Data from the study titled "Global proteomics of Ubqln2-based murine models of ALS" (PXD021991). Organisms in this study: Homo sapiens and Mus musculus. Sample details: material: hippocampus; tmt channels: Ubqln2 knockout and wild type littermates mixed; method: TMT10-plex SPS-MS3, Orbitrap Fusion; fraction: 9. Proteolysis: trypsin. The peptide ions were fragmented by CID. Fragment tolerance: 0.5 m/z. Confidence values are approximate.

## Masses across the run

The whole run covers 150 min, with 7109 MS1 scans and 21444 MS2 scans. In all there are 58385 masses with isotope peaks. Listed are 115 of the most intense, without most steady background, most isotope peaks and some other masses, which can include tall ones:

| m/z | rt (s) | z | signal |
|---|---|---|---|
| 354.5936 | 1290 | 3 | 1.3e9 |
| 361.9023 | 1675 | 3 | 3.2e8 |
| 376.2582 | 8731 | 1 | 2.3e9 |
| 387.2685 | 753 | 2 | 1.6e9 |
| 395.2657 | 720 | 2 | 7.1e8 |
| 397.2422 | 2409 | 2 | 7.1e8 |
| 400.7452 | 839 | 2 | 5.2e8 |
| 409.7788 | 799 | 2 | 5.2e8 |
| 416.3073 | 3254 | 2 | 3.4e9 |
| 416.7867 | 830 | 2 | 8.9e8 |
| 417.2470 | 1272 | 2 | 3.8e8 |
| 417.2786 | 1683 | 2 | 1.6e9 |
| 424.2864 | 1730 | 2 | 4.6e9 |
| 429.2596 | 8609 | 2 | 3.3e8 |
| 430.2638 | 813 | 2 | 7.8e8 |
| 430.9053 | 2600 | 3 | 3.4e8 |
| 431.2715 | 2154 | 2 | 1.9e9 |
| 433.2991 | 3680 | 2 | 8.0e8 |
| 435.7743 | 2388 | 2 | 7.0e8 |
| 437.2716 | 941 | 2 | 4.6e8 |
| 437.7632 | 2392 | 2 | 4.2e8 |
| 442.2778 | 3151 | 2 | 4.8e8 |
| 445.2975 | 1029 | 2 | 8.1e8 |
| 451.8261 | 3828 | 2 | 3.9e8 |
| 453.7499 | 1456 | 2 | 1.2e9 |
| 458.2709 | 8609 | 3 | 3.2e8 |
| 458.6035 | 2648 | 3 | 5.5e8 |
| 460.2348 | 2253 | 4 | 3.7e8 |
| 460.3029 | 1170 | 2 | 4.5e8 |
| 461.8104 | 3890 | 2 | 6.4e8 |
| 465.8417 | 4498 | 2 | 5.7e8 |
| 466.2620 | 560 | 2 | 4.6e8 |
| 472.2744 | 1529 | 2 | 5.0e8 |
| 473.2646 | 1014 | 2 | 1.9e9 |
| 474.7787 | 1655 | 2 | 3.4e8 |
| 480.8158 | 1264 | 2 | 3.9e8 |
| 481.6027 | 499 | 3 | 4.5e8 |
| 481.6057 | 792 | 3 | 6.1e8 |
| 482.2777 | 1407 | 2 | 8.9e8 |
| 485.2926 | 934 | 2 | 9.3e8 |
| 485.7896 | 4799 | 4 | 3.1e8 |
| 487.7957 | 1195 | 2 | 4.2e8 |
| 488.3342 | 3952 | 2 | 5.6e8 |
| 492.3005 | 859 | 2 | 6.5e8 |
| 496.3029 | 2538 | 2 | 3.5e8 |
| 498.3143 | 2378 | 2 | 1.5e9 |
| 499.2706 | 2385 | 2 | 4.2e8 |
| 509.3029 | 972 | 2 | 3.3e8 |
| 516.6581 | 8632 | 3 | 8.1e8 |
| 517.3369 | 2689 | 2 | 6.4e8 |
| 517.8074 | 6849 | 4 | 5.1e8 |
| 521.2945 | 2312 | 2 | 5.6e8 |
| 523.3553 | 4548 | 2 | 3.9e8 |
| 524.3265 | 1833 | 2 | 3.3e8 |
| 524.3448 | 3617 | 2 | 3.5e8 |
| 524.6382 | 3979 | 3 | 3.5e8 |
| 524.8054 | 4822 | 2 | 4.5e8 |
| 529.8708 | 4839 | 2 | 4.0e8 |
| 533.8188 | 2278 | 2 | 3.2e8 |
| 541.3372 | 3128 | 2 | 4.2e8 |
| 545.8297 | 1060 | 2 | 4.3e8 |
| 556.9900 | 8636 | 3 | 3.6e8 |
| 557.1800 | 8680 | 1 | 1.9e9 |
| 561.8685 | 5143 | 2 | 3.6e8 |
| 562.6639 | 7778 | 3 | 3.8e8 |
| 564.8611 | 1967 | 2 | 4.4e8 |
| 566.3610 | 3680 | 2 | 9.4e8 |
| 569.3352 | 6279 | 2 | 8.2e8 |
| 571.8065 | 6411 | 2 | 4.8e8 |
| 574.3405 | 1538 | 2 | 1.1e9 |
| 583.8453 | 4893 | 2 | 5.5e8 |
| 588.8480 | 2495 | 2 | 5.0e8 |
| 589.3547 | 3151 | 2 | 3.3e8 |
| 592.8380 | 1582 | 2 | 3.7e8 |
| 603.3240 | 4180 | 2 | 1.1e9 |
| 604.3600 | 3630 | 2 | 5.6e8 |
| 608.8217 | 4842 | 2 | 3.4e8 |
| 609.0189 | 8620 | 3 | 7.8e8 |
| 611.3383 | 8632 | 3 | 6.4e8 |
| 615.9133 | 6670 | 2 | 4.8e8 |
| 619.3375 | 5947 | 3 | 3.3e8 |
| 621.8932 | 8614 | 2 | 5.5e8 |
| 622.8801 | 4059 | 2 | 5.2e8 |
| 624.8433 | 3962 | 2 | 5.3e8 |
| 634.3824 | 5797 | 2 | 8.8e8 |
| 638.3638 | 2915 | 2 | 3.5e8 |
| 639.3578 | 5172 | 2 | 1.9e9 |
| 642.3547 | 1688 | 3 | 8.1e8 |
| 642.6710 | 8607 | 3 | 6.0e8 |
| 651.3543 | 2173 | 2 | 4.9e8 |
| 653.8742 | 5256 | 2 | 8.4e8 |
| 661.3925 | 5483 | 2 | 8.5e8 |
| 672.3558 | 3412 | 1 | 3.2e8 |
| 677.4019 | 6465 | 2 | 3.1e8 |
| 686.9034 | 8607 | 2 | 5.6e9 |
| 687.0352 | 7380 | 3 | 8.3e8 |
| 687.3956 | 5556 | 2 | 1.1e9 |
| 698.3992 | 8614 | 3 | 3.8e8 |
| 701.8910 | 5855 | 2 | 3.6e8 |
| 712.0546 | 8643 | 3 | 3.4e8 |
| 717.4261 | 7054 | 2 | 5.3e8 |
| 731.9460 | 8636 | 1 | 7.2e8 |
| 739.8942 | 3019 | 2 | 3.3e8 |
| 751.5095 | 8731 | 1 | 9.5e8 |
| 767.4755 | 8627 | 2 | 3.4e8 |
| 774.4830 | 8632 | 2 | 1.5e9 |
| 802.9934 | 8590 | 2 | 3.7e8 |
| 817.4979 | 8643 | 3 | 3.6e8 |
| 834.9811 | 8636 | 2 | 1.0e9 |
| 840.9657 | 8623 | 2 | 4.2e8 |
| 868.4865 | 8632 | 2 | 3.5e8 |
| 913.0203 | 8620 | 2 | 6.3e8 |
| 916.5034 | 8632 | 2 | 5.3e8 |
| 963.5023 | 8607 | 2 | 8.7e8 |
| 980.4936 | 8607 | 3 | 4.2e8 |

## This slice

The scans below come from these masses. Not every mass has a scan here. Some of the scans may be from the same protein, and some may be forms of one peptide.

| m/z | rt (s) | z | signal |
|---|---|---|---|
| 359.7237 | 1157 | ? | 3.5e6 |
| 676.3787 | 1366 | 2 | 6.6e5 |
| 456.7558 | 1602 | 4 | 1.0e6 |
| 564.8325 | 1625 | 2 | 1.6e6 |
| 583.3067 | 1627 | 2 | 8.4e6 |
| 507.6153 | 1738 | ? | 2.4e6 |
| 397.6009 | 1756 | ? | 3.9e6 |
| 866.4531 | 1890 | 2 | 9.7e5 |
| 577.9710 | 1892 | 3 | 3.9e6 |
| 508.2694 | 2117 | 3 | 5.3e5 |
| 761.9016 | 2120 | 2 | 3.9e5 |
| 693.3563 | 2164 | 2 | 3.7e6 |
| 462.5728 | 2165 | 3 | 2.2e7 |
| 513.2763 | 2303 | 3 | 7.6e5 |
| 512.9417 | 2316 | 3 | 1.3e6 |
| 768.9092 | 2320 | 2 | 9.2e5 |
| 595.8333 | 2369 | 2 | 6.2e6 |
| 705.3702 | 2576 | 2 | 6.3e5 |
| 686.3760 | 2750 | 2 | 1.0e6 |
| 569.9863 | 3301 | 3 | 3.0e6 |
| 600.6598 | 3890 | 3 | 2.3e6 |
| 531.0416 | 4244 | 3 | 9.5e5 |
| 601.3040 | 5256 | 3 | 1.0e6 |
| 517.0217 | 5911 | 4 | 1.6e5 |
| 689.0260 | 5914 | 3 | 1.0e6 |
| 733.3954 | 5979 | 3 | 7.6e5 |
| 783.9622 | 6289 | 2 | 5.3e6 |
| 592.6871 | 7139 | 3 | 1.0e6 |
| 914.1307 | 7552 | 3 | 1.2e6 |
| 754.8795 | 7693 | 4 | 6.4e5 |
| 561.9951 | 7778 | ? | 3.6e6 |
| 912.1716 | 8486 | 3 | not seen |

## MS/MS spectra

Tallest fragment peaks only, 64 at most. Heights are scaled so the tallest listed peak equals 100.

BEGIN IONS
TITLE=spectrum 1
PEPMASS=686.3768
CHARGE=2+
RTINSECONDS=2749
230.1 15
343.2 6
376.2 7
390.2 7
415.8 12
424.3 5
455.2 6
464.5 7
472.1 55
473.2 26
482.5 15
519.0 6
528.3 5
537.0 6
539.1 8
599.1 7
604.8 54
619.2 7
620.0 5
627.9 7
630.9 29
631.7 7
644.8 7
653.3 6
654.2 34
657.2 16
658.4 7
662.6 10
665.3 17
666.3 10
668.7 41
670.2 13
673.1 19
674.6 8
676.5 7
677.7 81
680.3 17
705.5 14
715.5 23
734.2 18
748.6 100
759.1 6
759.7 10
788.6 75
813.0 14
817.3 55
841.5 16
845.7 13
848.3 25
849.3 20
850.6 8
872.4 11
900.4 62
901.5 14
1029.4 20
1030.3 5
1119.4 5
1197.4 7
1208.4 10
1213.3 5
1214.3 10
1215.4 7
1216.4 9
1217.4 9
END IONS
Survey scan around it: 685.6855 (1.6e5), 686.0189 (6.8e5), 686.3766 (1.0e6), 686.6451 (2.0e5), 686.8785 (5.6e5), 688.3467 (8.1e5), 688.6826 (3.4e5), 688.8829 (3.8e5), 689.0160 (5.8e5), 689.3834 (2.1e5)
Best candidate: [TMT6plex]-IGQENEPSIR
Match probability: 0.95
Protein: Alpha/beta-tubulin-N-acetyltransferase 9 (Nat9, Q3UG98)
Matched peaks: 343.2 b(1)+ | 455.2 y(4)-NH3+ | 472.1 y(4)+ | 528.3 b(3)+ | 657.2 b(4)+ | 677.7 p-H2O++ | 715.5 y(6)+ | 872.4 a(6)+ | 900.4 b(6)+ | 901.5 b(6)+ isotope | 1029.4 y(9)+ | 1030.3 y(9)+ isotope | 1197.4 b(9)+

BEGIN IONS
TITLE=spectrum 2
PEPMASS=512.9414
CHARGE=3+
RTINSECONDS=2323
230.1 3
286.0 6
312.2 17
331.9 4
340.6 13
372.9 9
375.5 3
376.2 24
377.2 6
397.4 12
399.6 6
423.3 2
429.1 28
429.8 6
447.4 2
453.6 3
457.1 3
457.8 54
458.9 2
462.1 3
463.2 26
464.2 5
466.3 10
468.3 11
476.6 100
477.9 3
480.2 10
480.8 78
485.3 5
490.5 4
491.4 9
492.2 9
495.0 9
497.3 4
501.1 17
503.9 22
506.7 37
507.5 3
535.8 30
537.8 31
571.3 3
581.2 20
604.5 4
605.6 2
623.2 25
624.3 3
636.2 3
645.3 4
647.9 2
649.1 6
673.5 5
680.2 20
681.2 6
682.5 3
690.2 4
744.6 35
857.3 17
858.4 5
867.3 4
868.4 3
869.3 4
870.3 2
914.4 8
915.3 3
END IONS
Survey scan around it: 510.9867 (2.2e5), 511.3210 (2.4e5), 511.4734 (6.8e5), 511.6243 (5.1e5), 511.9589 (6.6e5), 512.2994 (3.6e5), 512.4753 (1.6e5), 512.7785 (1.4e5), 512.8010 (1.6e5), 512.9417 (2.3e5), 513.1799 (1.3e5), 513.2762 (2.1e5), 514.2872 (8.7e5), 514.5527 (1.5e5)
Best candidate: [TMT6plex]-QDEAALGC[Carbamidomethyl]SK[TMT6plex]
Match probability: 0.99
Protein: Ectopic P granules protein 5 homolog (Epg5, Q80TA9)
Matched peaks: 312.2 y(3)++ | 340.6 y(4)++ | 372.9 b(5)++ | 376.2 y(1)+ | 377.2 y(1)+ isotope | 397.4 y(5)++ | 429.1 b(6)++ | 457.8 b(7)++ | 463.2 y(2)+ | 464.2 y(2)+ isotope | 468.3 y(7)++ | 506.7 p-H2O+++ | 537.8 b(8)++ | 581.2 b(9)++ or y(9)-H2O++ | 623.2 y(3)+ | 624.3 y(3)+ isotope | 680.2 y(4)+ | 681.2 y(4)+ isotope | 857.3 b(6)+ | 858.4 b(6)+ isotope | 914.4 b(7)+ | 915.3 b(7)+ isotope

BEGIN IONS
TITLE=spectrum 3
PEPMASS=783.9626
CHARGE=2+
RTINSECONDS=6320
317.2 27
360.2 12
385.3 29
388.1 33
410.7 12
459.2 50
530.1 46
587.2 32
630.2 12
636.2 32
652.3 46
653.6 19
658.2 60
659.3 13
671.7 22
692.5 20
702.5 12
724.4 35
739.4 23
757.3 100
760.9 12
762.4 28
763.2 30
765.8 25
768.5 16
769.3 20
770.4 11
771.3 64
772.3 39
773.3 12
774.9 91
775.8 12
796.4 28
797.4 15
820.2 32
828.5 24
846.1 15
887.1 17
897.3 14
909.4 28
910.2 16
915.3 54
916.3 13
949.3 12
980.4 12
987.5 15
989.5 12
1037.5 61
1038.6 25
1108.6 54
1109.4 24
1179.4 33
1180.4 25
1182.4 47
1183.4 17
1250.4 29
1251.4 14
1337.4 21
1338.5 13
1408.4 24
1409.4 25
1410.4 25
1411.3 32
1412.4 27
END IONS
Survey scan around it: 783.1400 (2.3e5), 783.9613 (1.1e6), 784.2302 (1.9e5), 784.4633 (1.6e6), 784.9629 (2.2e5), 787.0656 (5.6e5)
Best candidate: [TMT6plex]-SAAAGALGSPGLPLR
Match probability: 0.99
Protein: Liprin-alpha-3 (Ppfia3, P60469)
Matched peaks: 317.2 b(1)+ | 360.2 a(2)+ | 388.1 b(2)+ | 459.2 b(3)+ | 530.1 b(4)+ | 587.2 b(5)+ | 630.2 a(6)+ | 652.3 y(6)+ | 658.2 b(6)+ | 659.3 b(6)+ isotope | 739.4 y(7)+ | 771.3 b(7)+ | 772.3 b(7)+ isotope | 774.9 p-H2O++ | 796.4 y(8)+ | 797.4 y(8)+ isotope | 828.5 b(8)+ | 897.3 b(9)-H2O+ | 909.4 y(9)+ | 910.2 y(9)+ isotope | 915.3 b(9)+ | 916.3 b(9)+ isotope | 980.4 y(10)+ | 1037.5 y(11)+ | 1038.6 y(11)+ isotope | 1108.6 y(12)+ | 1109.4 y(12)+ isotope | 1179.4 y(13)+ | 1180.4 y(13)+ isotope | 1182.4 b(12)+ | 1183.4 b(12)+ isotope

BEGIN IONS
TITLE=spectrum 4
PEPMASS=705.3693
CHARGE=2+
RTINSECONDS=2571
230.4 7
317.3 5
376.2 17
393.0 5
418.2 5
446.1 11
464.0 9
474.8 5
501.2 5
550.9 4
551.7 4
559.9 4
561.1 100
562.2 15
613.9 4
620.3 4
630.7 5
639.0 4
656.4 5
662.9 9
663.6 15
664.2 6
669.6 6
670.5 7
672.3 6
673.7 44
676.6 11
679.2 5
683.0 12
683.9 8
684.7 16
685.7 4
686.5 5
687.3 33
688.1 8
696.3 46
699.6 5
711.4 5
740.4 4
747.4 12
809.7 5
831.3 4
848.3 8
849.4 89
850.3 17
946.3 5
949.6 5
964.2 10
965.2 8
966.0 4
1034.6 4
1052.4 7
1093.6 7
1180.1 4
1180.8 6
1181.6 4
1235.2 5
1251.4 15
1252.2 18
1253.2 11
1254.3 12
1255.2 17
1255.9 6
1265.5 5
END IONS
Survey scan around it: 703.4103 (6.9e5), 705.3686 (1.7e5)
Best candidate: unassigned

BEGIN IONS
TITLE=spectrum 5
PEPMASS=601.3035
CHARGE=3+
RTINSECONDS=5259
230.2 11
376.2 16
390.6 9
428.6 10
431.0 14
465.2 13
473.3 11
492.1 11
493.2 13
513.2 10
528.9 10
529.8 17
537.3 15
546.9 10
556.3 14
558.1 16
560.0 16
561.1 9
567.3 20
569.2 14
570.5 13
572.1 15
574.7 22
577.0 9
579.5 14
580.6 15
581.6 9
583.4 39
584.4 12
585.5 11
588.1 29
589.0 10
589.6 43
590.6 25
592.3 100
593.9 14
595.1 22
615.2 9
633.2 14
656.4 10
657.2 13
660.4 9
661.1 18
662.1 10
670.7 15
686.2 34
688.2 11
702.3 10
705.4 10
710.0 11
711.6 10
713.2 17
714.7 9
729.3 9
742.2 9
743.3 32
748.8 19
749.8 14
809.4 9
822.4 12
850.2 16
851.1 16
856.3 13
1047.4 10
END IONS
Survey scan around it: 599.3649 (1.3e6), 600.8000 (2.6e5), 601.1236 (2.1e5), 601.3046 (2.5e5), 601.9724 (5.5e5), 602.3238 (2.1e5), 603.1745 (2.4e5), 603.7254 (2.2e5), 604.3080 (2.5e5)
Best candidate: [TMT6plex]-MPN[Deamidated]GILEEQEQQR
Match probability: 0.40
Protein: Receptor-type tyrosine-protein phosphatase epsilon (Ptpre, P49446), if the peptide is right
Matched peaks: 493.2 b(7)++ | 556.3 b(3)-NH3+ | 558.1 b(8)++ | 686.2 b(10)++ | 688.2 y(5)+ | 743.3 b(5)+

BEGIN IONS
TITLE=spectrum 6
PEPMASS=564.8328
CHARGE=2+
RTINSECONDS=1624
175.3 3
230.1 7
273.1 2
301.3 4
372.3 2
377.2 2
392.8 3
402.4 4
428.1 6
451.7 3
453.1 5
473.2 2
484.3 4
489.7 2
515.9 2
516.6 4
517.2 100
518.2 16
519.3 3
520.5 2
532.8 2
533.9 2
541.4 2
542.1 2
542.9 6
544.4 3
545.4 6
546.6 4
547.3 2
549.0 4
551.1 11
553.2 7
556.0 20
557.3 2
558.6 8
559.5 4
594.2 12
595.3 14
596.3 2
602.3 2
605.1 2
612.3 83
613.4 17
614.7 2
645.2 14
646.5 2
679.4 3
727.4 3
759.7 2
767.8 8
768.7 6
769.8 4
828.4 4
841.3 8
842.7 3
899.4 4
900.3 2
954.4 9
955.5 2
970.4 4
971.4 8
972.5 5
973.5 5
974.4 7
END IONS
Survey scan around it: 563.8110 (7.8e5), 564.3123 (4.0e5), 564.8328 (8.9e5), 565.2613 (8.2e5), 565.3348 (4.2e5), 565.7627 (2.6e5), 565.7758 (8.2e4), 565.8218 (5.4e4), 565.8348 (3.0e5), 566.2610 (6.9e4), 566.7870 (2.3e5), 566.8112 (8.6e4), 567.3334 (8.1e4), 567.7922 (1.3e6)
Best candidate: [TMT6plex]-ATDQPVIR
Match probability: 0.99
Protein: Regulating synaptic membrane exocytosis protein 1 (Rims1, Q99NE5)
Matched peaks: 273.1 a(1)+ | 484.3 y(4)+ | 517.2 b(3)+ | 518.2 b(3)+ isotope | 556.0 p-H2O++ | 594.2 y(5)-H2O+ | 595.3 y(5)-NH3+ | 596.3 y(5)-NH3+ isotope | 612.3 y(5)+ | 613.4 y(5)+ isotope | 645.2 b(4)+ | 727.4 y(6)+ | 828.4 y(7)+ | 841.3 b(6)+ | 954.4 b(7)+ | 955.5 b(7)+ isotope

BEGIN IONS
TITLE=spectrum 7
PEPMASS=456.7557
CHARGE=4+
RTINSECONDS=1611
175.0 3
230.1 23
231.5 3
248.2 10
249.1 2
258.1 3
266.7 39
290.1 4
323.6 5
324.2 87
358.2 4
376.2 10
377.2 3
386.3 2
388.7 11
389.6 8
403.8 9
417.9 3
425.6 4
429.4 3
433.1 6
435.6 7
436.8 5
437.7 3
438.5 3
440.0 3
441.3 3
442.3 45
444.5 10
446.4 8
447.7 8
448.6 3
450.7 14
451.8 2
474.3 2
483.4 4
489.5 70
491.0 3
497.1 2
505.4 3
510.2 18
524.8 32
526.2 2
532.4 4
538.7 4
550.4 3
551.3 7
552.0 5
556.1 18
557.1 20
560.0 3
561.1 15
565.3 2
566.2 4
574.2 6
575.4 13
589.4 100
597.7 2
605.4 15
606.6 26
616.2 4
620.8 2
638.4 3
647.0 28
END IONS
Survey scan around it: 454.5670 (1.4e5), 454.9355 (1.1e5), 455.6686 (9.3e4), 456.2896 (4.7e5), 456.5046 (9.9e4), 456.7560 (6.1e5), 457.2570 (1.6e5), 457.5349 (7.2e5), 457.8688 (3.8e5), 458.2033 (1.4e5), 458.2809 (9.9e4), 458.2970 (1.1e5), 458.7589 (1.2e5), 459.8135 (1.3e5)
Best candidate: [TMT6plex]-RYQEIEEDRK[TMT6plex]
Match probability: 0.99
Protein: Coiled-coil domain-containing protein 9 (Ccdc9, Q8VC31)
Matched peaks: 266.7 y(2)++ | 324.2 y(3)++ | 376.2 y(1)+ | 377.2 y(1)+ isotope | 386.3 b(1)+ | 403.8 b(4)++ | 510.2 y(6)++ | 524.8 b(6)++ | 589.4 b(7)++ | 647.0 b(8)++

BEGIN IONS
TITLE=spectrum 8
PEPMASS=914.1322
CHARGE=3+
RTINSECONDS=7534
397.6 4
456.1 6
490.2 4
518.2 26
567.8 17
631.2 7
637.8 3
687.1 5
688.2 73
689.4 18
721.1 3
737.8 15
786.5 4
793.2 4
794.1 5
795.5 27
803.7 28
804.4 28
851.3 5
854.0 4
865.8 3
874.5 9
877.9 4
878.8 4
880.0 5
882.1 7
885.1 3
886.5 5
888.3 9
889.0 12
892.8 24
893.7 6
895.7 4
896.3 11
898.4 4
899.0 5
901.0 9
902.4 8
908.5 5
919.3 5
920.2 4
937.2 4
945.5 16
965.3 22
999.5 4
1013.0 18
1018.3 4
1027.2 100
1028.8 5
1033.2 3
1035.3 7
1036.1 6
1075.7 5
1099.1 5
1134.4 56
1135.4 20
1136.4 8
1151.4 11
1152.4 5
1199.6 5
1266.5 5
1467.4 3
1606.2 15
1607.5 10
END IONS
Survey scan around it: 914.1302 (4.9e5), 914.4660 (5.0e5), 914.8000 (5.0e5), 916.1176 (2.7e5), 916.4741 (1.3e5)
Best candidate: [TMT6plex]-TYHYLQVPQDDWGGYPTGGK[TMT6plex]
Match probability: 0.99
Protein: Disks large-associated protein 3 (Dlgap3, Q6PFD5)
Matched peaks: 397.6 b(4)++ | 490.2 y(3)+ | 518.2 b(6)++ | 567.8 b(7)++ | 631.2 b(3)+ | 688.2 y(5)+ | 737.8 b(10)++ | 794.1 b(4)+ | 795.5 b(11)++ | 803.7 y(13)++ | 851.3 y(6)+ | 888.3 b(12)++ | 945.5 b(14)++ | 965.3 y(8)+ | 1027.2 b(15)++ | 1035.3 b(6)+ | 1036.1 b(6)+ isotope | 1075.7 b(16)++ | 1134.4 b(7)+ | 1135.4 b(7)+ isotope | 1151.4 y(9)+ | 1152.4 y(9)+ isotope | 1266.5 y(10)+

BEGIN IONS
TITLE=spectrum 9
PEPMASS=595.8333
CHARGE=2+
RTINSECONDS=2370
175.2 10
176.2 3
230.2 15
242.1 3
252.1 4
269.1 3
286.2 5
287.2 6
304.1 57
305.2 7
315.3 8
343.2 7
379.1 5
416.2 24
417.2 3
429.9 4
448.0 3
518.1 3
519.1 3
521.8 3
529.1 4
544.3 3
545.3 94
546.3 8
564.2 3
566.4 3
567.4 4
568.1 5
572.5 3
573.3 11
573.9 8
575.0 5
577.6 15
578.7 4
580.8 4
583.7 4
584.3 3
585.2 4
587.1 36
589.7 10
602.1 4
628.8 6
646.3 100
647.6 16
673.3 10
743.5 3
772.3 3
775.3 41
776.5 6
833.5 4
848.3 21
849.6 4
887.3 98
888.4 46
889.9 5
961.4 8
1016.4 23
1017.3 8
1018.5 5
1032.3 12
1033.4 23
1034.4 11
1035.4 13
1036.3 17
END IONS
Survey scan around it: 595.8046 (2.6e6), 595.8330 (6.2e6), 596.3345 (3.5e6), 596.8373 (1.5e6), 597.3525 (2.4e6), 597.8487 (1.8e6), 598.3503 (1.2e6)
Best candidate: [TMT6plex]-LSDTEIQR
Match probability: 0.99
Protein: Liprin-alpha-3 (Ppfia3, P60469) (or a close relative)
Matched peaks: 175.2 y(1)+ | 343.2 b(1)+ | 416.2 y(3)+ | 417.2 y(3)+ isotope | 545.3 y(4)+ or b(3)+ | 587.1 p-H2O++ | 646.3 y(5)+ | 775.3 b(5)+ | 848.3 y(7)+ | 1016.4 b(7)+ | 1017.3 b(7)+ isotope

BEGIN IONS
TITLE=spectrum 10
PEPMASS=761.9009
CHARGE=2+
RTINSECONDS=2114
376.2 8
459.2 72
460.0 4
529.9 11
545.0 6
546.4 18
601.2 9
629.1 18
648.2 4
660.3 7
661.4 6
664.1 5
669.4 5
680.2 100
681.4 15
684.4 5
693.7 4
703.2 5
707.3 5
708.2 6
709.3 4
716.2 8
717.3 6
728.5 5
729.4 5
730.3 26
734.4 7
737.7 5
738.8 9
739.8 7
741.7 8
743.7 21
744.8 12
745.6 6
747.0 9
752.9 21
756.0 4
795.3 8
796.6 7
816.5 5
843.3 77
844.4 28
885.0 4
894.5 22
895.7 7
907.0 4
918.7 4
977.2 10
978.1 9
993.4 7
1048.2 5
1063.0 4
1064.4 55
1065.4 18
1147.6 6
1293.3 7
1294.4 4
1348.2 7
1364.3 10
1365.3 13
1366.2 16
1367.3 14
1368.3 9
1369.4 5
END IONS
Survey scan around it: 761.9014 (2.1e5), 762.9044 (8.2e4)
Best candidate: [TMT6plex]-GGN[Deamidated]AVVDGC[Carbamidomethyl]SK[TMT6plex]
Match probability: 0.98
Protein: Glutamate--cysteine ligase catalytic subunit (Gclc, P97494)
Matched peaks: 376.2 y(1)+ | 459.2 b(3)+ | 460.0 b(3)+ isotope | 629.1 b(5)+ | 680.2 y(4)+ | 681.4 y(4)+ isotope | 752.9 p-H2O++ | 795.3 y(5)+ | 843.3 b(7)+ | 844.4 b(7)+ isotope | 894.5 y(6)+ | 993.4 y(7)+ | 1064.4 y(8)+ | 1065.4 y(8)+ isotope

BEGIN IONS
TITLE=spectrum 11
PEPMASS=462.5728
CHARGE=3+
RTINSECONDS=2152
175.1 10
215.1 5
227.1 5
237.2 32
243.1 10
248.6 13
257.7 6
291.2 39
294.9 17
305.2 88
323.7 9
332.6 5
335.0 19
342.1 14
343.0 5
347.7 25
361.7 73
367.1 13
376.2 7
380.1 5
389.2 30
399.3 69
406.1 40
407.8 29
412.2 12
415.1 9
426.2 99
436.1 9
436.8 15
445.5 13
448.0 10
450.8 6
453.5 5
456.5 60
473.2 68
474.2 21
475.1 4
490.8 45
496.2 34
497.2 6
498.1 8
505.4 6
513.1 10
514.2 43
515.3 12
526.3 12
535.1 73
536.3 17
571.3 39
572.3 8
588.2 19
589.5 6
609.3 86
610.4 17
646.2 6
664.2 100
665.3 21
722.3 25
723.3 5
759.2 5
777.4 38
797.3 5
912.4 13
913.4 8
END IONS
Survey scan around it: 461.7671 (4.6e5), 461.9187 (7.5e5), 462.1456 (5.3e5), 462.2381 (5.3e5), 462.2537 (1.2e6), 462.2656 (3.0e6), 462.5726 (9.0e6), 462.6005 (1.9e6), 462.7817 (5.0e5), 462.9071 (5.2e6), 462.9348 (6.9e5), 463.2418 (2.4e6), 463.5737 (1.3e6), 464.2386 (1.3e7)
Best candidate: [TMT6plex]-HELLEEAC[Carbamidomethyl]R
Match probability: 0.99
Protein: Liprin-alpha-3 (Ppfia3, P60469)
Matched peaks: 175.1 y(1)+ | 248.6 b(2)++ | 305.2 b(3)++ | 323.7 y(5)-H2O++ | 332.6 y(5)++ | 335.0 y(2)+ | 361.7 b(4)++ | 367.1 b(1)+ | 380.1 y(6)-H2O++ | 389.2 y(6)++ | 406.1 y(3)+ | 426.2 b(5)++ | 445.5 y(7)++ | 456.5 p-H2O+++ | 490.8 b(6)++ | 496.2 b(2)+ | 497.2 b(2)+ isotope | 526.3 b(7)++ | 535.1 y(4)+ | 536.3 y(4)+ isotope | 609.3 b(3)+ | 610.4 b(3)+ isotope | 646.2 y(5)-H2O+ | 664.2 y(5)+ | 665.3 y(5)+ isotope | 722.3 b(4)+ | 723.3 b(4)+ isotope

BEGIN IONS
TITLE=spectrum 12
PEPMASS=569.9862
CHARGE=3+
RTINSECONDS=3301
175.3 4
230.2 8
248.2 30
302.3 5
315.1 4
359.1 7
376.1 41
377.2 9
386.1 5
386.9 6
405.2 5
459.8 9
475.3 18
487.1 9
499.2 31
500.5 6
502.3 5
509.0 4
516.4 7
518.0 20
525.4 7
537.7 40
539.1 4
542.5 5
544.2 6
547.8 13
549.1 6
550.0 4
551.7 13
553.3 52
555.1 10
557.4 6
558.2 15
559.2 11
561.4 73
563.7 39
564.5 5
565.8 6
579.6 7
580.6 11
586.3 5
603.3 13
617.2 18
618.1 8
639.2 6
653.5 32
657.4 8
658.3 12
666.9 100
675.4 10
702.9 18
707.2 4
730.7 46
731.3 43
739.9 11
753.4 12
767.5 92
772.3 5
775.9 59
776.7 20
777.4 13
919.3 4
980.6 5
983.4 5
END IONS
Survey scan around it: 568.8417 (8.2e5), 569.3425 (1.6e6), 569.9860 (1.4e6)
Best candidate: unknown

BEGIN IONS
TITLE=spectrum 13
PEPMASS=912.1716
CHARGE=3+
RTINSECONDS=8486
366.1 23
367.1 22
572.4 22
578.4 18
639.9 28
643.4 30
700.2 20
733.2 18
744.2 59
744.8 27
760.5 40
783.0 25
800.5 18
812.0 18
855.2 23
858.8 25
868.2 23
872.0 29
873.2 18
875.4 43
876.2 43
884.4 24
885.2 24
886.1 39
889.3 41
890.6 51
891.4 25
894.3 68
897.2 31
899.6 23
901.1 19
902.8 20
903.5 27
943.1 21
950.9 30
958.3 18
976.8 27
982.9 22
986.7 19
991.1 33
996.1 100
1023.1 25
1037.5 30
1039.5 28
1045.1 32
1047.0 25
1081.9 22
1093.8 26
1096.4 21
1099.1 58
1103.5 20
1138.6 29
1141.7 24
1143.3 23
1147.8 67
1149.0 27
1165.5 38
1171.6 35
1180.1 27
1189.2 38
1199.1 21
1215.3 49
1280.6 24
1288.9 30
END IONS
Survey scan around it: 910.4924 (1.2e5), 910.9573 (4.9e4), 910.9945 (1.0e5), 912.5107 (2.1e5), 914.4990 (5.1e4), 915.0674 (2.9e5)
Best candidate: [TMT6plex]-QTLATPAMGDIQIGMEDK[TMT6plex]K[TMT6plex]
Match probability: 0.95
Protein: Regulating synaptic membrane exocytosis protein 1 (Rims1, Q99NE5)
Matched peaks: 639.9 y(7)++ | 643.4 b(4)+ | 733.2 y(2)+ | 744.2 b(5)+ | 760.5 y(9)++ | 894.3 b(7)-H2O+ | 996.1 y(14)++ | 1081.9 y(16)++ | 1138.6 y(17)++ | 1165.5 y(6)+ | 1180.1 b(18)++ or y(18)-H2O++ | 1189.2 y(18)++ | 1215.3 b(10)+

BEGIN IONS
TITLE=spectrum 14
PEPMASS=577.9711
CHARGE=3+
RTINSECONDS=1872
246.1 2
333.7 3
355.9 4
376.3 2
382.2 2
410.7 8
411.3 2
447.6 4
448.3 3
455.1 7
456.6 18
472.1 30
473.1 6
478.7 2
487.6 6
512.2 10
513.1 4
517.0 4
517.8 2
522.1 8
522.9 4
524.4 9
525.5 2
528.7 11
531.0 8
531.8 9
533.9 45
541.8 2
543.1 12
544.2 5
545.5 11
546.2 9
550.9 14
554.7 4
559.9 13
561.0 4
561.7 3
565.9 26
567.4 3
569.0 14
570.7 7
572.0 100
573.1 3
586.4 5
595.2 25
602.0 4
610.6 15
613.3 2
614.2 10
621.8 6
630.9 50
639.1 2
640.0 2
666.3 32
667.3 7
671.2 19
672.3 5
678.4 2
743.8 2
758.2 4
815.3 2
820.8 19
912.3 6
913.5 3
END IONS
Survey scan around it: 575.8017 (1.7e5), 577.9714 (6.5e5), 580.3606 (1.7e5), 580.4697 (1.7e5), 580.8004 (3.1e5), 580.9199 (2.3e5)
Best candidate: [TMT6plex]-GPAGPGPGPGSGAAPEAR
Match probability: 0.99
Protein: Disks large-associated protein 3 (Dlgap3, Q6PFD5)
Matched peaks: 246.1 y(2)+ | 456.6 y(10)++ | 472.1 y(4)+ | 473.1 y(4)+ isotope | 487.6 b(10)++ | 512.2 b(4)+ | 513.1 b(4)+ isotope | 531.8 b(11)++ | 533.9 y(12)++ | 543.1 y(5)+ | 544.2 y(5)+ isotope | 550.9 b(12)-H2O++ | 559.9 b(12)++ | 572.0 p-H2O+++ | 595.2 b(13)++ | 610.6 y(14)++ | 614.2 y(6)+ | 630.9 b(14)++ | 666.3 b(6)+ | 667.3 b(6)+ isotope | 671.2 y(7)+ | 672.3 y(7)+ isotope | 743.8 b(16)++ | 758.2 y(8)+ | 815.3 y(9)+ | 912.3 y(10)+ | 913.5 y(10)+ isotope

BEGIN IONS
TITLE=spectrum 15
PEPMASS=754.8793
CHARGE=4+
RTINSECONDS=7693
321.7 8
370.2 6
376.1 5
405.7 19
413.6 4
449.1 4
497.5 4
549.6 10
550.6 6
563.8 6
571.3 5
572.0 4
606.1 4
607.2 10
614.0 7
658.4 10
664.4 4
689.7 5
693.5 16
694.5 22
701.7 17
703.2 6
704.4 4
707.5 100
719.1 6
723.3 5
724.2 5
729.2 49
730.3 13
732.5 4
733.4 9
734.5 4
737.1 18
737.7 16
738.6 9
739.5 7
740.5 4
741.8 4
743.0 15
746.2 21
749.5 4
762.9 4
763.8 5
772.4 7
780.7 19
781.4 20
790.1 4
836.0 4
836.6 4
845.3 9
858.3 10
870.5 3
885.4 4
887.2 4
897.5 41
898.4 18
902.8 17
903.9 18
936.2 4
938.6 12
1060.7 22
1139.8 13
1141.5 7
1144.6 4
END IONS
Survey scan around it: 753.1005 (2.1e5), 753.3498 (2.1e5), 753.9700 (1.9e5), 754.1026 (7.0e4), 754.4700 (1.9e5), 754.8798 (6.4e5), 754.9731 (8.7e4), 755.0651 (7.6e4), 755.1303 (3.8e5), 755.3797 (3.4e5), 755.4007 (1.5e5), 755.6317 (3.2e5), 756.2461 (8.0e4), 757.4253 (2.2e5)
Best candidate: [TMT6plex]-LTLTAPAPFADESSC[Carbamidomethyl]QC[Carbamidomethyl]QAPHEK[TMT6plex]
Match probability: 0.99
Protein: Choline-phosphate cytidylyltransferase B (Pcyt1b, Q811Q9)
Matched peaks: 321.7 y(3)++ | 376.1 y(1)+ | 405.7 y(5)++ | 549.6 y(7)++ | 658.4 b(4)+ | 664.4 b(11)++ | 707.5 y(16)+++ | 729.2 b(12)++ | 780.7 y(11)++ | 845.3 y(12)++ | 897.5 b(7)+ | 898.4 b(7)+ isotope | 902.8 y(13)++ | 938.6 y(14)++ or y(6)+ | 1060.7 y(16)++ | 1139.8 b(19)++ | 1141.5 b(9)+ | 1144.6 y(18)++

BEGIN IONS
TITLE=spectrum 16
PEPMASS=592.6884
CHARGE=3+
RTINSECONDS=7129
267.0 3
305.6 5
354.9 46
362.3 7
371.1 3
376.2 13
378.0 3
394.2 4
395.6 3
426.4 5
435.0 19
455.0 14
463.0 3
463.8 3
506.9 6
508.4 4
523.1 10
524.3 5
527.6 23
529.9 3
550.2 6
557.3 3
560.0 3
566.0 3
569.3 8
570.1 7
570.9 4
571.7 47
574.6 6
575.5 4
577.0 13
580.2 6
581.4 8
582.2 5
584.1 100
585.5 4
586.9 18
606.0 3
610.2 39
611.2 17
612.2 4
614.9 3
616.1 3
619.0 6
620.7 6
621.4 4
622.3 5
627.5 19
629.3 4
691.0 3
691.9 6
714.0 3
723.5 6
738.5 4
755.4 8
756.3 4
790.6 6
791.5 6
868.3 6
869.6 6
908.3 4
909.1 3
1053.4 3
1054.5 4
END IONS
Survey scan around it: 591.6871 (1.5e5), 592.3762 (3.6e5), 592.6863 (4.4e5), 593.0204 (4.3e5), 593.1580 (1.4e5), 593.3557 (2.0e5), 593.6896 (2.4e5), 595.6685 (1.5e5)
Best candidate: [TMT6plex]-VALNQIGQISM[Oxidation]K[TMT6plex]
Match probability: 0.99
Protein: Ribosome-recycling factor, mitochondrial (Mrrf, Q9D6S7)
Matched peaks: 376.2 y(1)+ | 435.0 b(6)++ | 455.0 y(6)++ | 523.1 y(2)+ | 524.3 y(2)+ isotope | 527.6 b(8)++ | 584.1 b(9)++ | 586.9 p-H2O+++ | 610.2 y(3)+ | 611.2 y(3)+ isotope | 627.5 b(10)++ or b(4)+ | 723.5 y(4)+ | 755.4 b(5)+ | 756.3 b(5)+ isotope | 1053.4 b(8)+

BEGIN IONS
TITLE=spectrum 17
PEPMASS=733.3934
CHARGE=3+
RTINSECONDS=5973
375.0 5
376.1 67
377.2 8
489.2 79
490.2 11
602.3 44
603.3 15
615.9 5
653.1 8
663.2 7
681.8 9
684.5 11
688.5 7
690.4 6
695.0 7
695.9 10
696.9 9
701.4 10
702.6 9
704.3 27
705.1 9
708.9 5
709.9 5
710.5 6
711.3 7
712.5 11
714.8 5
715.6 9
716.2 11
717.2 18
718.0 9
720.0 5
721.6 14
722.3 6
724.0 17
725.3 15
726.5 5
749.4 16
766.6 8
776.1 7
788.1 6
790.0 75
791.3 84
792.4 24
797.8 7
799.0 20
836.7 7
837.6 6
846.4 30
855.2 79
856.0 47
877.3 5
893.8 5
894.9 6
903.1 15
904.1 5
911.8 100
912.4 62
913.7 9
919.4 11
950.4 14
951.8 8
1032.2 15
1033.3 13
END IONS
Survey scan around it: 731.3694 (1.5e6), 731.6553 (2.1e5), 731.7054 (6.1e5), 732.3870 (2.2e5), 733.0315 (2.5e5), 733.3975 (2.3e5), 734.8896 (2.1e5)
Best candidate: [TMT6plex]-ATSSSQPSGSEGGSFLLK[TMT6plex]
Match probability: 0.99
Protein: Zinc finger protein 385B (Znf385b, Q8BXJ8)
Matched peaks: 376.1 y(1)+ | 377.2 y(1)+ isotope | 489.2 y(2)+ | 490.2 y(2)+ isotope | 602.3 y(3)+ | 603.3 y(3)+ isotope | 663.2 b(5)+ | 681.8 b(13)++ | 704.3 y(12)++ | 716.2 b(14)-H2O++ | 725.3 b(14)++ | 749.4 y(4)+ | 790.0 b(15)-H2O++ | 791.3 b(6)+ | 792.4 b(6)+ isotope | 799.0 b(15)++ | 846.4 b(16)-H2O++ or y(15)-H2O++ | 855.2 b(16)++ or y(15)++ | 911.8 b(17)++ | 950.4 y(7)+

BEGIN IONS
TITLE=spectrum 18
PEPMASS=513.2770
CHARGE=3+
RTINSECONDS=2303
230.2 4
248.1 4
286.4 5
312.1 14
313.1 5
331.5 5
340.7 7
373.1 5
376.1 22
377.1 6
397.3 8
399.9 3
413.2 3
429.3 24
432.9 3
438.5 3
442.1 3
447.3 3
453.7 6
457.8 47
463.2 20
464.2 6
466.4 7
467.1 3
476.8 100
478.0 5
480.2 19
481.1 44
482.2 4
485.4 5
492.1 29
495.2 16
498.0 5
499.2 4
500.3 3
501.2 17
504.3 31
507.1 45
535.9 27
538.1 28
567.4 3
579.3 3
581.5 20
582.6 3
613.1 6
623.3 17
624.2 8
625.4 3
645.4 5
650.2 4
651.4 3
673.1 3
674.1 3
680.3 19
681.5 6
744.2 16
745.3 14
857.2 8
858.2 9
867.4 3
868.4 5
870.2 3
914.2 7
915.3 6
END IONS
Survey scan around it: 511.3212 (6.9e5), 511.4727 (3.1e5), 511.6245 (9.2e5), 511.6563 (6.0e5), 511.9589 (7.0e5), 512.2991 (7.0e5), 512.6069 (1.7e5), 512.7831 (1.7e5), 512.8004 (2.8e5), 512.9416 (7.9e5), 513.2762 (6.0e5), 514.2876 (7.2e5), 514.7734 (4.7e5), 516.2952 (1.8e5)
Best candidate: [TMT6plex]-QDEAALGC[Carbamidomethyl]SK[TMT6plex] isolated at M+1
Match probability: 0.99
Protein: Ectopic P granules protein 5 homolog (Epg5, Q80TA9)
Matched peaks: 312.1 y(3)++ | 376.1 y(1)+ | 377.1 y(1)+ isotope | 397.3 y(5)++ | 429.3 b(6)++ | 457.8 b(7)++ | 463.2 y(2)+ | 464.2 y(2)+ isotope | 507.1 p-H2O+++ | 538.1 b(8)++ | 623.3 y(3)+ | 624.2 y(3)+ isotope | 673.1 b(4)+ | 680.3 y(4)+ | 681.5 y(4)+ isotope | 744.2 b(5)+

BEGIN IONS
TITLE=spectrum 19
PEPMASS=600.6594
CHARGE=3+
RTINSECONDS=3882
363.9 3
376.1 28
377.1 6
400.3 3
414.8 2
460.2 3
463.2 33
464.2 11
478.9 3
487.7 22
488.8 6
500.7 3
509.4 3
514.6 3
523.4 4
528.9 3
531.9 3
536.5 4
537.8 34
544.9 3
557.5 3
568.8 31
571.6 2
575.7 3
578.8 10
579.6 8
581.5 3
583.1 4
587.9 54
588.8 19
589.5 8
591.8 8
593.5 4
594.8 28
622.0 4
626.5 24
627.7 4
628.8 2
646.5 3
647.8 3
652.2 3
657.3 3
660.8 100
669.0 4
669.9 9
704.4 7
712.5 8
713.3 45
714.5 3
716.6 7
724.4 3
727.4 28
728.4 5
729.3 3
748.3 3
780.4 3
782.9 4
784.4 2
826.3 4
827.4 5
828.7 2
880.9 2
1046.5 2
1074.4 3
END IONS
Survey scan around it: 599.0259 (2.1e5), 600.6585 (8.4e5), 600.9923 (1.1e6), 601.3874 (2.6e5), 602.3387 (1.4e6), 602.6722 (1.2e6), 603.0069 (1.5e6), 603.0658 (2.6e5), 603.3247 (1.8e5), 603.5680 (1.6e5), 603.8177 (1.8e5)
Best candidate: [TMT6plex]-AVSPENM[Oxidation]VTYSK[TMT6plex]
Match probability: 0.99
Protein: OX-2 membrane glycoprotein (Cd200, O54901)
Matched peaks: 376.1 y(1)+ | 377.1 y(1)+ isotope | 400.3 b(2)+ | 463.2 y(2)+ | 464.2 y(2)+ isotope | 487.7 b(7)++ or y(6)++ | 537.8 b(8)++ | 578.8 b(9)-H2O++ | 587.9 b(9)++ | 594.8 p-H2O+++ | 626.5 y(3)+ | 657.3 y(9)++ | 660.8 b(10)-H2O++ | 713.3 b(5)+ | 714.5 b(5)+ isotope | 727.4 y(4)+ | 728.4 y(4)+ isotope | 827.4 b(6)+

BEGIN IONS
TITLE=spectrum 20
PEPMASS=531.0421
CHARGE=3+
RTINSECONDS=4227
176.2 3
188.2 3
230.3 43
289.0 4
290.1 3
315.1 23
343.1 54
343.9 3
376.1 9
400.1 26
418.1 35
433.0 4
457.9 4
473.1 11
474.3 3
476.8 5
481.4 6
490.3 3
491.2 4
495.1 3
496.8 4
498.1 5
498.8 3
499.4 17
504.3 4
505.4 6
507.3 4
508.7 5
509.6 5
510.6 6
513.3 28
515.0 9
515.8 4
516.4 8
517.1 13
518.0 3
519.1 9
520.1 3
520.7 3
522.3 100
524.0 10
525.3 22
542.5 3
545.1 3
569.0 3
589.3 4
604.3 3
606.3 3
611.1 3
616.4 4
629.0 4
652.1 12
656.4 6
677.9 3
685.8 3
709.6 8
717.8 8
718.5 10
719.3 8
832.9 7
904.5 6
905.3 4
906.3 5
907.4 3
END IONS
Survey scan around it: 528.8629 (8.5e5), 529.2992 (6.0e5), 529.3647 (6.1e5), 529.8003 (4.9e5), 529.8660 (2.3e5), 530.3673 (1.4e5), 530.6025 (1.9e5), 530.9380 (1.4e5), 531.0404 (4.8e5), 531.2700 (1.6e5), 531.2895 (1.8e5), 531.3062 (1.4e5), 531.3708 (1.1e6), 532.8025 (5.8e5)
Best candidate: no peptide assigned

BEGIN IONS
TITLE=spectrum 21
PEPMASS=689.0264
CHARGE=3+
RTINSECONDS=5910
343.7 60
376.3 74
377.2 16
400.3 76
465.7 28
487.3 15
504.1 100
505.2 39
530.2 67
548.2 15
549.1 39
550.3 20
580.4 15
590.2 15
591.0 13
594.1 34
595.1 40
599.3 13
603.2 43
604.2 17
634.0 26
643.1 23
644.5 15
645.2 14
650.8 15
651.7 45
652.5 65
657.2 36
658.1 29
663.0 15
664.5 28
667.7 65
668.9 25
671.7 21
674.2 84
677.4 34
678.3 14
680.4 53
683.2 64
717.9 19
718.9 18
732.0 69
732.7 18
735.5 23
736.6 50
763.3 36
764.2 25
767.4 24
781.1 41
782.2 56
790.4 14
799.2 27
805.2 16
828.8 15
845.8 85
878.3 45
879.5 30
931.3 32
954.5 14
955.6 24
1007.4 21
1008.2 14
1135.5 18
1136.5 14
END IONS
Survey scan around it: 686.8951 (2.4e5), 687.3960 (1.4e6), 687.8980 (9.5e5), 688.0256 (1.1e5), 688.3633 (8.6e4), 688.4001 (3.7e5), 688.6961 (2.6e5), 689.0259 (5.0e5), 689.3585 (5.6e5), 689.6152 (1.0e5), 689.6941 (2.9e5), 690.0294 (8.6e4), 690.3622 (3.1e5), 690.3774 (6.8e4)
Best candidate: [TMT6plex]-TAFHLMQEDC[Carbamidomethyl]VQK[TMT6plex]
Match probability: 0.99
Protein: Ectopic P granules protein 5 homolog (Epg5, Q80TA9)
Matched peaks: 343.7 b(4)++ | 376.3 y(1)+ | 377.2 y(1)+ isotope | 400.3 b(5)++ | 465.7 b(6)++ | 504.1 y(2)+ or y(6)++ | 530.2 b(7)++ | 549.1 b(3)+ | 594.1 b(8)++ | 603.2 y(3)+ | 604.2 y(3)+ isotope | 634.0 y(8)++ | 651.7 b(9)++ | 683.2 p-H2O+++ | 732.0 b(10)++ | 763.3 y(4)+ | 781.1 b(11)++ | 799.2 b(5)+ | 845.8 b(12)++ | 878.3 y(5)+ | 879.5 y(5)+ isotope | 1007.4 y(6)+ | 1008.2 y(6)+ isotope | 1135.5 y(7)+ | 1136.5 y(7)+ isotope

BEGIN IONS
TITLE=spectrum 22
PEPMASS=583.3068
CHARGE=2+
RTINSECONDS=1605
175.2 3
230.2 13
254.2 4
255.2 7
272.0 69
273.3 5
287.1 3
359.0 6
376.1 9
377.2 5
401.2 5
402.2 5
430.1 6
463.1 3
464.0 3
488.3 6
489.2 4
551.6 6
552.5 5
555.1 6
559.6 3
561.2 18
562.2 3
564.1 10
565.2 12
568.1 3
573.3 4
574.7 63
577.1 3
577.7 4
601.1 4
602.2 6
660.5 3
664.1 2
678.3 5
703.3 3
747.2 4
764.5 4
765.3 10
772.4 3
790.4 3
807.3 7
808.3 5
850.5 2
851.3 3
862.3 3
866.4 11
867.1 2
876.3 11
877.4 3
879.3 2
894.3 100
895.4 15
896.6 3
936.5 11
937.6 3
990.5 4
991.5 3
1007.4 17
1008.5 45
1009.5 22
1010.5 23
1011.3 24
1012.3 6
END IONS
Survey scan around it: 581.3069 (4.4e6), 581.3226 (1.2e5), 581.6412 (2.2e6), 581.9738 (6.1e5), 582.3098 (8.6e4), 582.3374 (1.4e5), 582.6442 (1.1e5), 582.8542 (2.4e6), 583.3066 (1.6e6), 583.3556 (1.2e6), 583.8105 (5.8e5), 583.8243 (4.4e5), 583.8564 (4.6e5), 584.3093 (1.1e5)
Best candidate: [TMT6plex]-EAFSTEPR
Match probability: 0.95
Protein: Disks large-associated protein 3 (Dlgap3, Q6PFD5)
Matched peaks: 272.0 y(2)+ | 359.0 b(1)+ | 401.2 y(3)+ | 402.2 a(2)+ | 430.1 b(2)+ | 747.2 b(5)-H2O+ | 765.3 b(5)+ | 807.3 y(7)+ | 866.4 a(6)+ | 876.3 b(6)-H2O+ | 877.4 b(6)-H2O+ isotope | 894.3 b(6)+ | 895.4 b(6)+ isotope

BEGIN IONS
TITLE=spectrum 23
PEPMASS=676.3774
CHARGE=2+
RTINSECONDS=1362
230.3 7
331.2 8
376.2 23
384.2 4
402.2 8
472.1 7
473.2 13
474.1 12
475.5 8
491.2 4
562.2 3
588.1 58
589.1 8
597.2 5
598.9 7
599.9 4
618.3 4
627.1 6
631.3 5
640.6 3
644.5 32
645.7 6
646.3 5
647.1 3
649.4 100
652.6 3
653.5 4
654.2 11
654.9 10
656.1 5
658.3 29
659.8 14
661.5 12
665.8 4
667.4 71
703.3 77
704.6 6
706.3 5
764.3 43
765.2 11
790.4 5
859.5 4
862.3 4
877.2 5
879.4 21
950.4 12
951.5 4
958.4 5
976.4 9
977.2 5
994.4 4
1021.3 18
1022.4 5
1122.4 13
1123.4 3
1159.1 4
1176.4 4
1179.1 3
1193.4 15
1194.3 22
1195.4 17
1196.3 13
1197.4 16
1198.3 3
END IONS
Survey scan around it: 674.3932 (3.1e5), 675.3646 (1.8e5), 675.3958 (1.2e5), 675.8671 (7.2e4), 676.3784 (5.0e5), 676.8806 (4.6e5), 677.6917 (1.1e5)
Best candidate: [TMT6plex]-TAADDSSVK[TMT6plex]
Match probability: 0.99
Protein: Pre-mRNA-processing factor 19 (Prpf19, Q99KP6)
Matched peaks: 331.2 b(1)+ | 376.2 y(1)+ | 384.2 b(2)-H2O+ | 402.2 b(2)+ | 473.2 b(3)+ | 475.5 y(2)+ or y(7)++ | 562.2 y(3)+ | 588.1 b(4)+ | 589.1 b(4)+ isotope | 631.3 y(4)-H2O+ | 649.4 y(4)+ | 667.4 p-H2O++ | 703.3 b(5)+ | 764.3 y(5)+ | 765.2 y(5)+ isotope | 790.4 b(6)+ | 859.5 b(7)-H2O+ | 877.2 b(7)+ | 879.4 y(6)+ | 950.4 y(7)+ | 951.5 y(7)+ isotope | 958.4 b(8)-H2O+ | 976.4 b(8)+ | 1021.3 y(8)+ | 1022.4 y(8)+ isotope

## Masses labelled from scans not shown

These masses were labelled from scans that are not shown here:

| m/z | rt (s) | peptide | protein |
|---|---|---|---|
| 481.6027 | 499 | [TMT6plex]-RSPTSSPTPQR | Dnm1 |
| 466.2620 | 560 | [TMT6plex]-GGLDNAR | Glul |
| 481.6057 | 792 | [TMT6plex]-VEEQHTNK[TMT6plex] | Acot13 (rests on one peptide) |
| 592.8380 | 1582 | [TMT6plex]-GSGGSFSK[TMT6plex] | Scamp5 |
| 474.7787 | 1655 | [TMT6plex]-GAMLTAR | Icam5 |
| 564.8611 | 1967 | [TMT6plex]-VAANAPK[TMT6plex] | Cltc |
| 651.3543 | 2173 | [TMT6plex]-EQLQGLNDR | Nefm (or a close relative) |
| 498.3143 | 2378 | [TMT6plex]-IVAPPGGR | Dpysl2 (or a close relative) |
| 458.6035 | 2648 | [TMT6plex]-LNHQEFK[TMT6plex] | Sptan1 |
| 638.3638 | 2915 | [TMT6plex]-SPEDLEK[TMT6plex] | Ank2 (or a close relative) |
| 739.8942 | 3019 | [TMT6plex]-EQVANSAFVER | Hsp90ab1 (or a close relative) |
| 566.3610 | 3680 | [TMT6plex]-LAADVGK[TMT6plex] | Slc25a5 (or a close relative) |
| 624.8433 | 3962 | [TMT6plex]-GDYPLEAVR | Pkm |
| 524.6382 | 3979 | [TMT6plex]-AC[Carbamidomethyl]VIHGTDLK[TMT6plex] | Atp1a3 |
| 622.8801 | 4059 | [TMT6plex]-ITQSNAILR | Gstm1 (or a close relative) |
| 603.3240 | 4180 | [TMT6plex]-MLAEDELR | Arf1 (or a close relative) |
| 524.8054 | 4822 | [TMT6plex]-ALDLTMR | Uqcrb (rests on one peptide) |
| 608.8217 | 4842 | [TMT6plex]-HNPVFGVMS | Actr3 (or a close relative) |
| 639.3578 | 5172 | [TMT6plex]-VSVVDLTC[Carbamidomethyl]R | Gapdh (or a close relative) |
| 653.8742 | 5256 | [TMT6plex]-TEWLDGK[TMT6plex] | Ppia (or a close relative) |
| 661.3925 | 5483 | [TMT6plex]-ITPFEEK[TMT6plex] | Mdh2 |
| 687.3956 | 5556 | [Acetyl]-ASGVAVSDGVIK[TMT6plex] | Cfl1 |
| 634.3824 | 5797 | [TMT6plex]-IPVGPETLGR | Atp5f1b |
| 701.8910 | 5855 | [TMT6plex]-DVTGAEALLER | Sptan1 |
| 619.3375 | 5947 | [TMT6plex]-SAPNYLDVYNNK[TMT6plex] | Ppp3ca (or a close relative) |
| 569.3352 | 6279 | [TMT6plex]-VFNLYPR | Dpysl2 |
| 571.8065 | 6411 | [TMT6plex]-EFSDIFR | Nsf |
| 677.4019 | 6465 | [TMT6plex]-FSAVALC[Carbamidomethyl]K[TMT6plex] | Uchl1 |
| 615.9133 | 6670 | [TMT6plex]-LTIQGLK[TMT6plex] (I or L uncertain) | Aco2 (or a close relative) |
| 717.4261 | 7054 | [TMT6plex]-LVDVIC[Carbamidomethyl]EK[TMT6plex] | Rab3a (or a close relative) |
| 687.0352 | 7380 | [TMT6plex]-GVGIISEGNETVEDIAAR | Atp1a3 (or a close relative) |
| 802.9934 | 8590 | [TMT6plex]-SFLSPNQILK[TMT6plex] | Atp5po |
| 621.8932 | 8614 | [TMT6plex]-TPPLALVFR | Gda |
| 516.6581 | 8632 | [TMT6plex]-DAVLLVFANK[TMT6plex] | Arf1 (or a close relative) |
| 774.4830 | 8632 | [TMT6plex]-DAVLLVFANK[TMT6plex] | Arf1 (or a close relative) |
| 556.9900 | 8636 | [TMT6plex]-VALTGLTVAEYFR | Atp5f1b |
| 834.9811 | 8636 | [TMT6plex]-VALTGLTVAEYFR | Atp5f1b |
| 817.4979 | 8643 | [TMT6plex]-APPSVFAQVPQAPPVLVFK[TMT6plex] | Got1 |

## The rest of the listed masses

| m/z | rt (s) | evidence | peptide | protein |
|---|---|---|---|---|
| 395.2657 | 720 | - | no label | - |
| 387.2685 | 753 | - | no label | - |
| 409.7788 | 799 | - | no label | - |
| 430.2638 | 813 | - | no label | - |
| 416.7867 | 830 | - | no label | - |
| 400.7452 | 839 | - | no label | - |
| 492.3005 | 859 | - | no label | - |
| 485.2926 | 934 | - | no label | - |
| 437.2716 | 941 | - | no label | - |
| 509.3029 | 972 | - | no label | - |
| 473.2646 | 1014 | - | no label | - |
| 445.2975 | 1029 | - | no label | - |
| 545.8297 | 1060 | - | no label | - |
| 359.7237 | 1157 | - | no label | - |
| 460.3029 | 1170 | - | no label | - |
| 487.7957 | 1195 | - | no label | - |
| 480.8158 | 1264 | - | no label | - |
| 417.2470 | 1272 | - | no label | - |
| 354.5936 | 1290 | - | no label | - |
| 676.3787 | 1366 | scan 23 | [TMT6plex]-TAADDSSVK[TMT6plex] | Prpf19 |
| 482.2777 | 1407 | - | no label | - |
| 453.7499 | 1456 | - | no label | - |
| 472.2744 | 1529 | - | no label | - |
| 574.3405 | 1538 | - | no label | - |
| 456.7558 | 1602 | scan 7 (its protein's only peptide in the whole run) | [TMT6plex]-RYQEIEEDRK[TMT6plex] | Ccdc9 (rests on one peptide) |
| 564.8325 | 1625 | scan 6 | [TMT6plex]-ATDQPVIR | Rims1 |
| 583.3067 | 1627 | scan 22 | [TMT6plex]-EAFSTEPR | Dlgap3 |
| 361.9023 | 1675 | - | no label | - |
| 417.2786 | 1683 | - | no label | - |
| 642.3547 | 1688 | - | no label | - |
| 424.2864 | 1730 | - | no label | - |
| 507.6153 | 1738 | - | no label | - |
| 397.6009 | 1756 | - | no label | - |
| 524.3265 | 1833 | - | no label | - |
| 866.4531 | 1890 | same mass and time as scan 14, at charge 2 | [TMT6plex]-GPAGPGPGPGSGAAPEAR | Dlgap3 |
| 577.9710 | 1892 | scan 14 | [TMT6plex]-GPAGPGPGPGSGAAPEAR | Dlgap3 |
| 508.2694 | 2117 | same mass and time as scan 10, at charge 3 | [TMT6plex]-GGN[Deamidated]AVVDGC[Carbamidomethyl]SK[TMT6plex] | Gclc |
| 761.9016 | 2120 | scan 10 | [TMT6plex]-GGN[Deamidated]AVVDGC[Carbamidomethyl]SK[TMT6plex] | Gclc |
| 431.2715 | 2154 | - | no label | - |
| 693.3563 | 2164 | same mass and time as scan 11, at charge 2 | [TMT6plex]-HELLEEAC[Carbamidomethyl]R | Ppfia3 |
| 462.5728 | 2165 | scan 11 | [TMT6plex]-HELLEEAC[Carbamidomethyl]R | Ppfia3 |
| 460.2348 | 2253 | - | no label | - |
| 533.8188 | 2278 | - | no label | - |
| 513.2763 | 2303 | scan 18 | [TMT6plex]-QDEAALGC[Carbamidomethyl]SK[TMT6plex] isolated at M+1 | Epg5 |
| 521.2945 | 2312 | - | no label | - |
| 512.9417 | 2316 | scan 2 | [TMT6plex]-QDEAALGC[Carbamidomethyl]SK[TMT6plex] | Epg5 |
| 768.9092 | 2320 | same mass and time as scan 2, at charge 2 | [TMT6plex]-QDEAALGC[Carbamidomethyl]SK[TMT6plex] | Epg5 |
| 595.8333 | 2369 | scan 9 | [TMT6plex]-LSDTEIQR | Ppfia3 (or a close relative) |
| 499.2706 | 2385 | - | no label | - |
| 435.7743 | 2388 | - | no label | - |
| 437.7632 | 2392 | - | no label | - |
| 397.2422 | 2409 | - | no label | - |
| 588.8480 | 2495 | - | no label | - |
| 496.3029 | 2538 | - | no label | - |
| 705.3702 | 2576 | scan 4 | no label | - |
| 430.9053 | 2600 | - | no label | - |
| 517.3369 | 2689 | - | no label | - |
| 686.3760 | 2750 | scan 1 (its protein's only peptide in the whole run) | [TMT6plex]-IGQENEPSIR | Nat9 (rests on one peptide) |
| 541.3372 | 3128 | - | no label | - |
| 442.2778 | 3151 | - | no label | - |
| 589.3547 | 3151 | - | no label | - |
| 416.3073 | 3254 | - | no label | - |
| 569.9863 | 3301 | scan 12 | no label | - |
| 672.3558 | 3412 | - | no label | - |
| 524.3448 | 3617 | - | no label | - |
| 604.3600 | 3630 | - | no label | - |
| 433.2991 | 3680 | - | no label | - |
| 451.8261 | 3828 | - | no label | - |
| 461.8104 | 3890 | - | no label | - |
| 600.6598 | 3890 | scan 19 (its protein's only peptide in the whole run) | [TMT6plex]-AVSPENM[Oxidation]VTYSK[TMT6plex] | Cd200 (rests on one peptide) |
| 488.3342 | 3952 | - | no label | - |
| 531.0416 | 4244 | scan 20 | no label | - |
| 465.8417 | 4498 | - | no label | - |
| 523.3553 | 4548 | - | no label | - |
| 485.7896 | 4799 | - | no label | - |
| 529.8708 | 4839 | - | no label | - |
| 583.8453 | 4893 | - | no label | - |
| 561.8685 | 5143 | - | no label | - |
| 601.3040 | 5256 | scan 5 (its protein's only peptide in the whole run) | [TMT6plex]-MPN[Deamidated]GILEEQEQQR (only a guess) | Ptpre, if the peptide is right (rests on one peptide) |
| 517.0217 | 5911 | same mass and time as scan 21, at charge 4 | [TMT6plex]-TAFHLMQEDC[Carbamidomethyl]VQK[TMT6plex] | Epg5 |
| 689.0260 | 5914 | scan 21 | [TMT6plex]-TAFHLMQEDC[Carbamidomethyl]VQK[TMT6plex] | Epg5 |
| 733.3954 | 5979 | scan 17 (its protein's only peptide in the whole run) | [TMT6plex]-ATSSSQPSGSEGGSFLLK[TMT6plex] | Znf385b (rests on one peptide) |
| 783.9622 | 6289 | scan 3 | [TMT6plex]-SAAAGALGSPGLPLR | Ppfia3 |
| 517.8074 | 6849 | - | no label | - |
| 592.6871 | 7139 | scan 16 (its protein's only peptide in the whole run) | [TMT6plex]-VALNQIGQISM[Oxidation]K[TMT6plex] | Mrrf (rests on one peptide) |
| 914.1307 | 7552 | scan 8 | [TMT6plex]-TYHYLQVPQDDWGGYPTGGK[TMT6plex] | Dlgap3 |
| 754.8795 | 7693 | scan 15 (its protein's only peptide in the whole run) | [TMT6plex]-LTLTAPAPFADESSC[Carbamidomethyl]QC[Carbamidomethyl]QAPHEK[TMT6plex] | Pcyt1b (rests on one peptide) |
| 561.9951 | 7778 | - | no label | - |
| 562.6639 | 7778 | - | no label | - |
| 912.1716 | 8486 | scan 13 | [TMT6plex]-QTLATPAMGDIQIGMEDK[TMT6plex]K[TMT6plex] | Rims1 |
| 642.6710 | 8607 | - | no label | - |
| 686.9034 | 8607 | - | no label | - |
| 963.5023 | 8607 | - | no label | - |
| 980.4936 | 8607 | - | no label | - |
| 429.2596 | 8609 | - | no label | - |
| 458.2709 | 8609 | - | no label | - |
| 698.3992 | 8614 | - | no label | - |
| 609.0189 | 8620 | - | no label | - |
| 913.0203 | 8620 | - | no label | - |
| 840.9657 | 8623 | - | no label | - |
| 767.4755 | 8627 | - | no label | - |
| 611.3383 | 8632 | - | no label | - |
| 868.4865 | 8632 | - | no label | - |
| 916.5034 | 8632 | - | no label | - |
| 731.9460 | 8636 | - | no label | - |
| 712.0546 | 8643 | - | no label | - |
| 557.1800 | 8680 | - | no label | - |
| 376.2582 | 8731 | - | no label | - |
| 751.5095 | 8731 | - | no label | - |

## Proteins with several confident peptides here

- Scans 2, 18 and 21: 2 peptides of Ectopic P granules protein 5 homolog (Epg5, Q80TA9). These scans cover residues 177-186 and 1169-1181 of its 2572 residues.
- Scans 3, 9 and 11: 3 peptides of Liprin-alpha-3 (Ppfia3, P60469). These scans cover residues 822-830, 874-881 and 1156-1170 of its 1194 residues. 1 of the peptides could also come from a close relative.
- Scans 6 and 13: 2 peptides of Regulating synaptic membrane exocytosis protein 1 (Rims1, Q99NE5). These scans cover residues 972-979 and 1303-1321 of its 1463 residues.
- Scans 8, 14 and 22: 3 peptides of Disks large-associated protein 3 (Dlgap3, Q6PFD5). These scans cover residues 39-46, 145-162 and 362-381 of its 977 residues.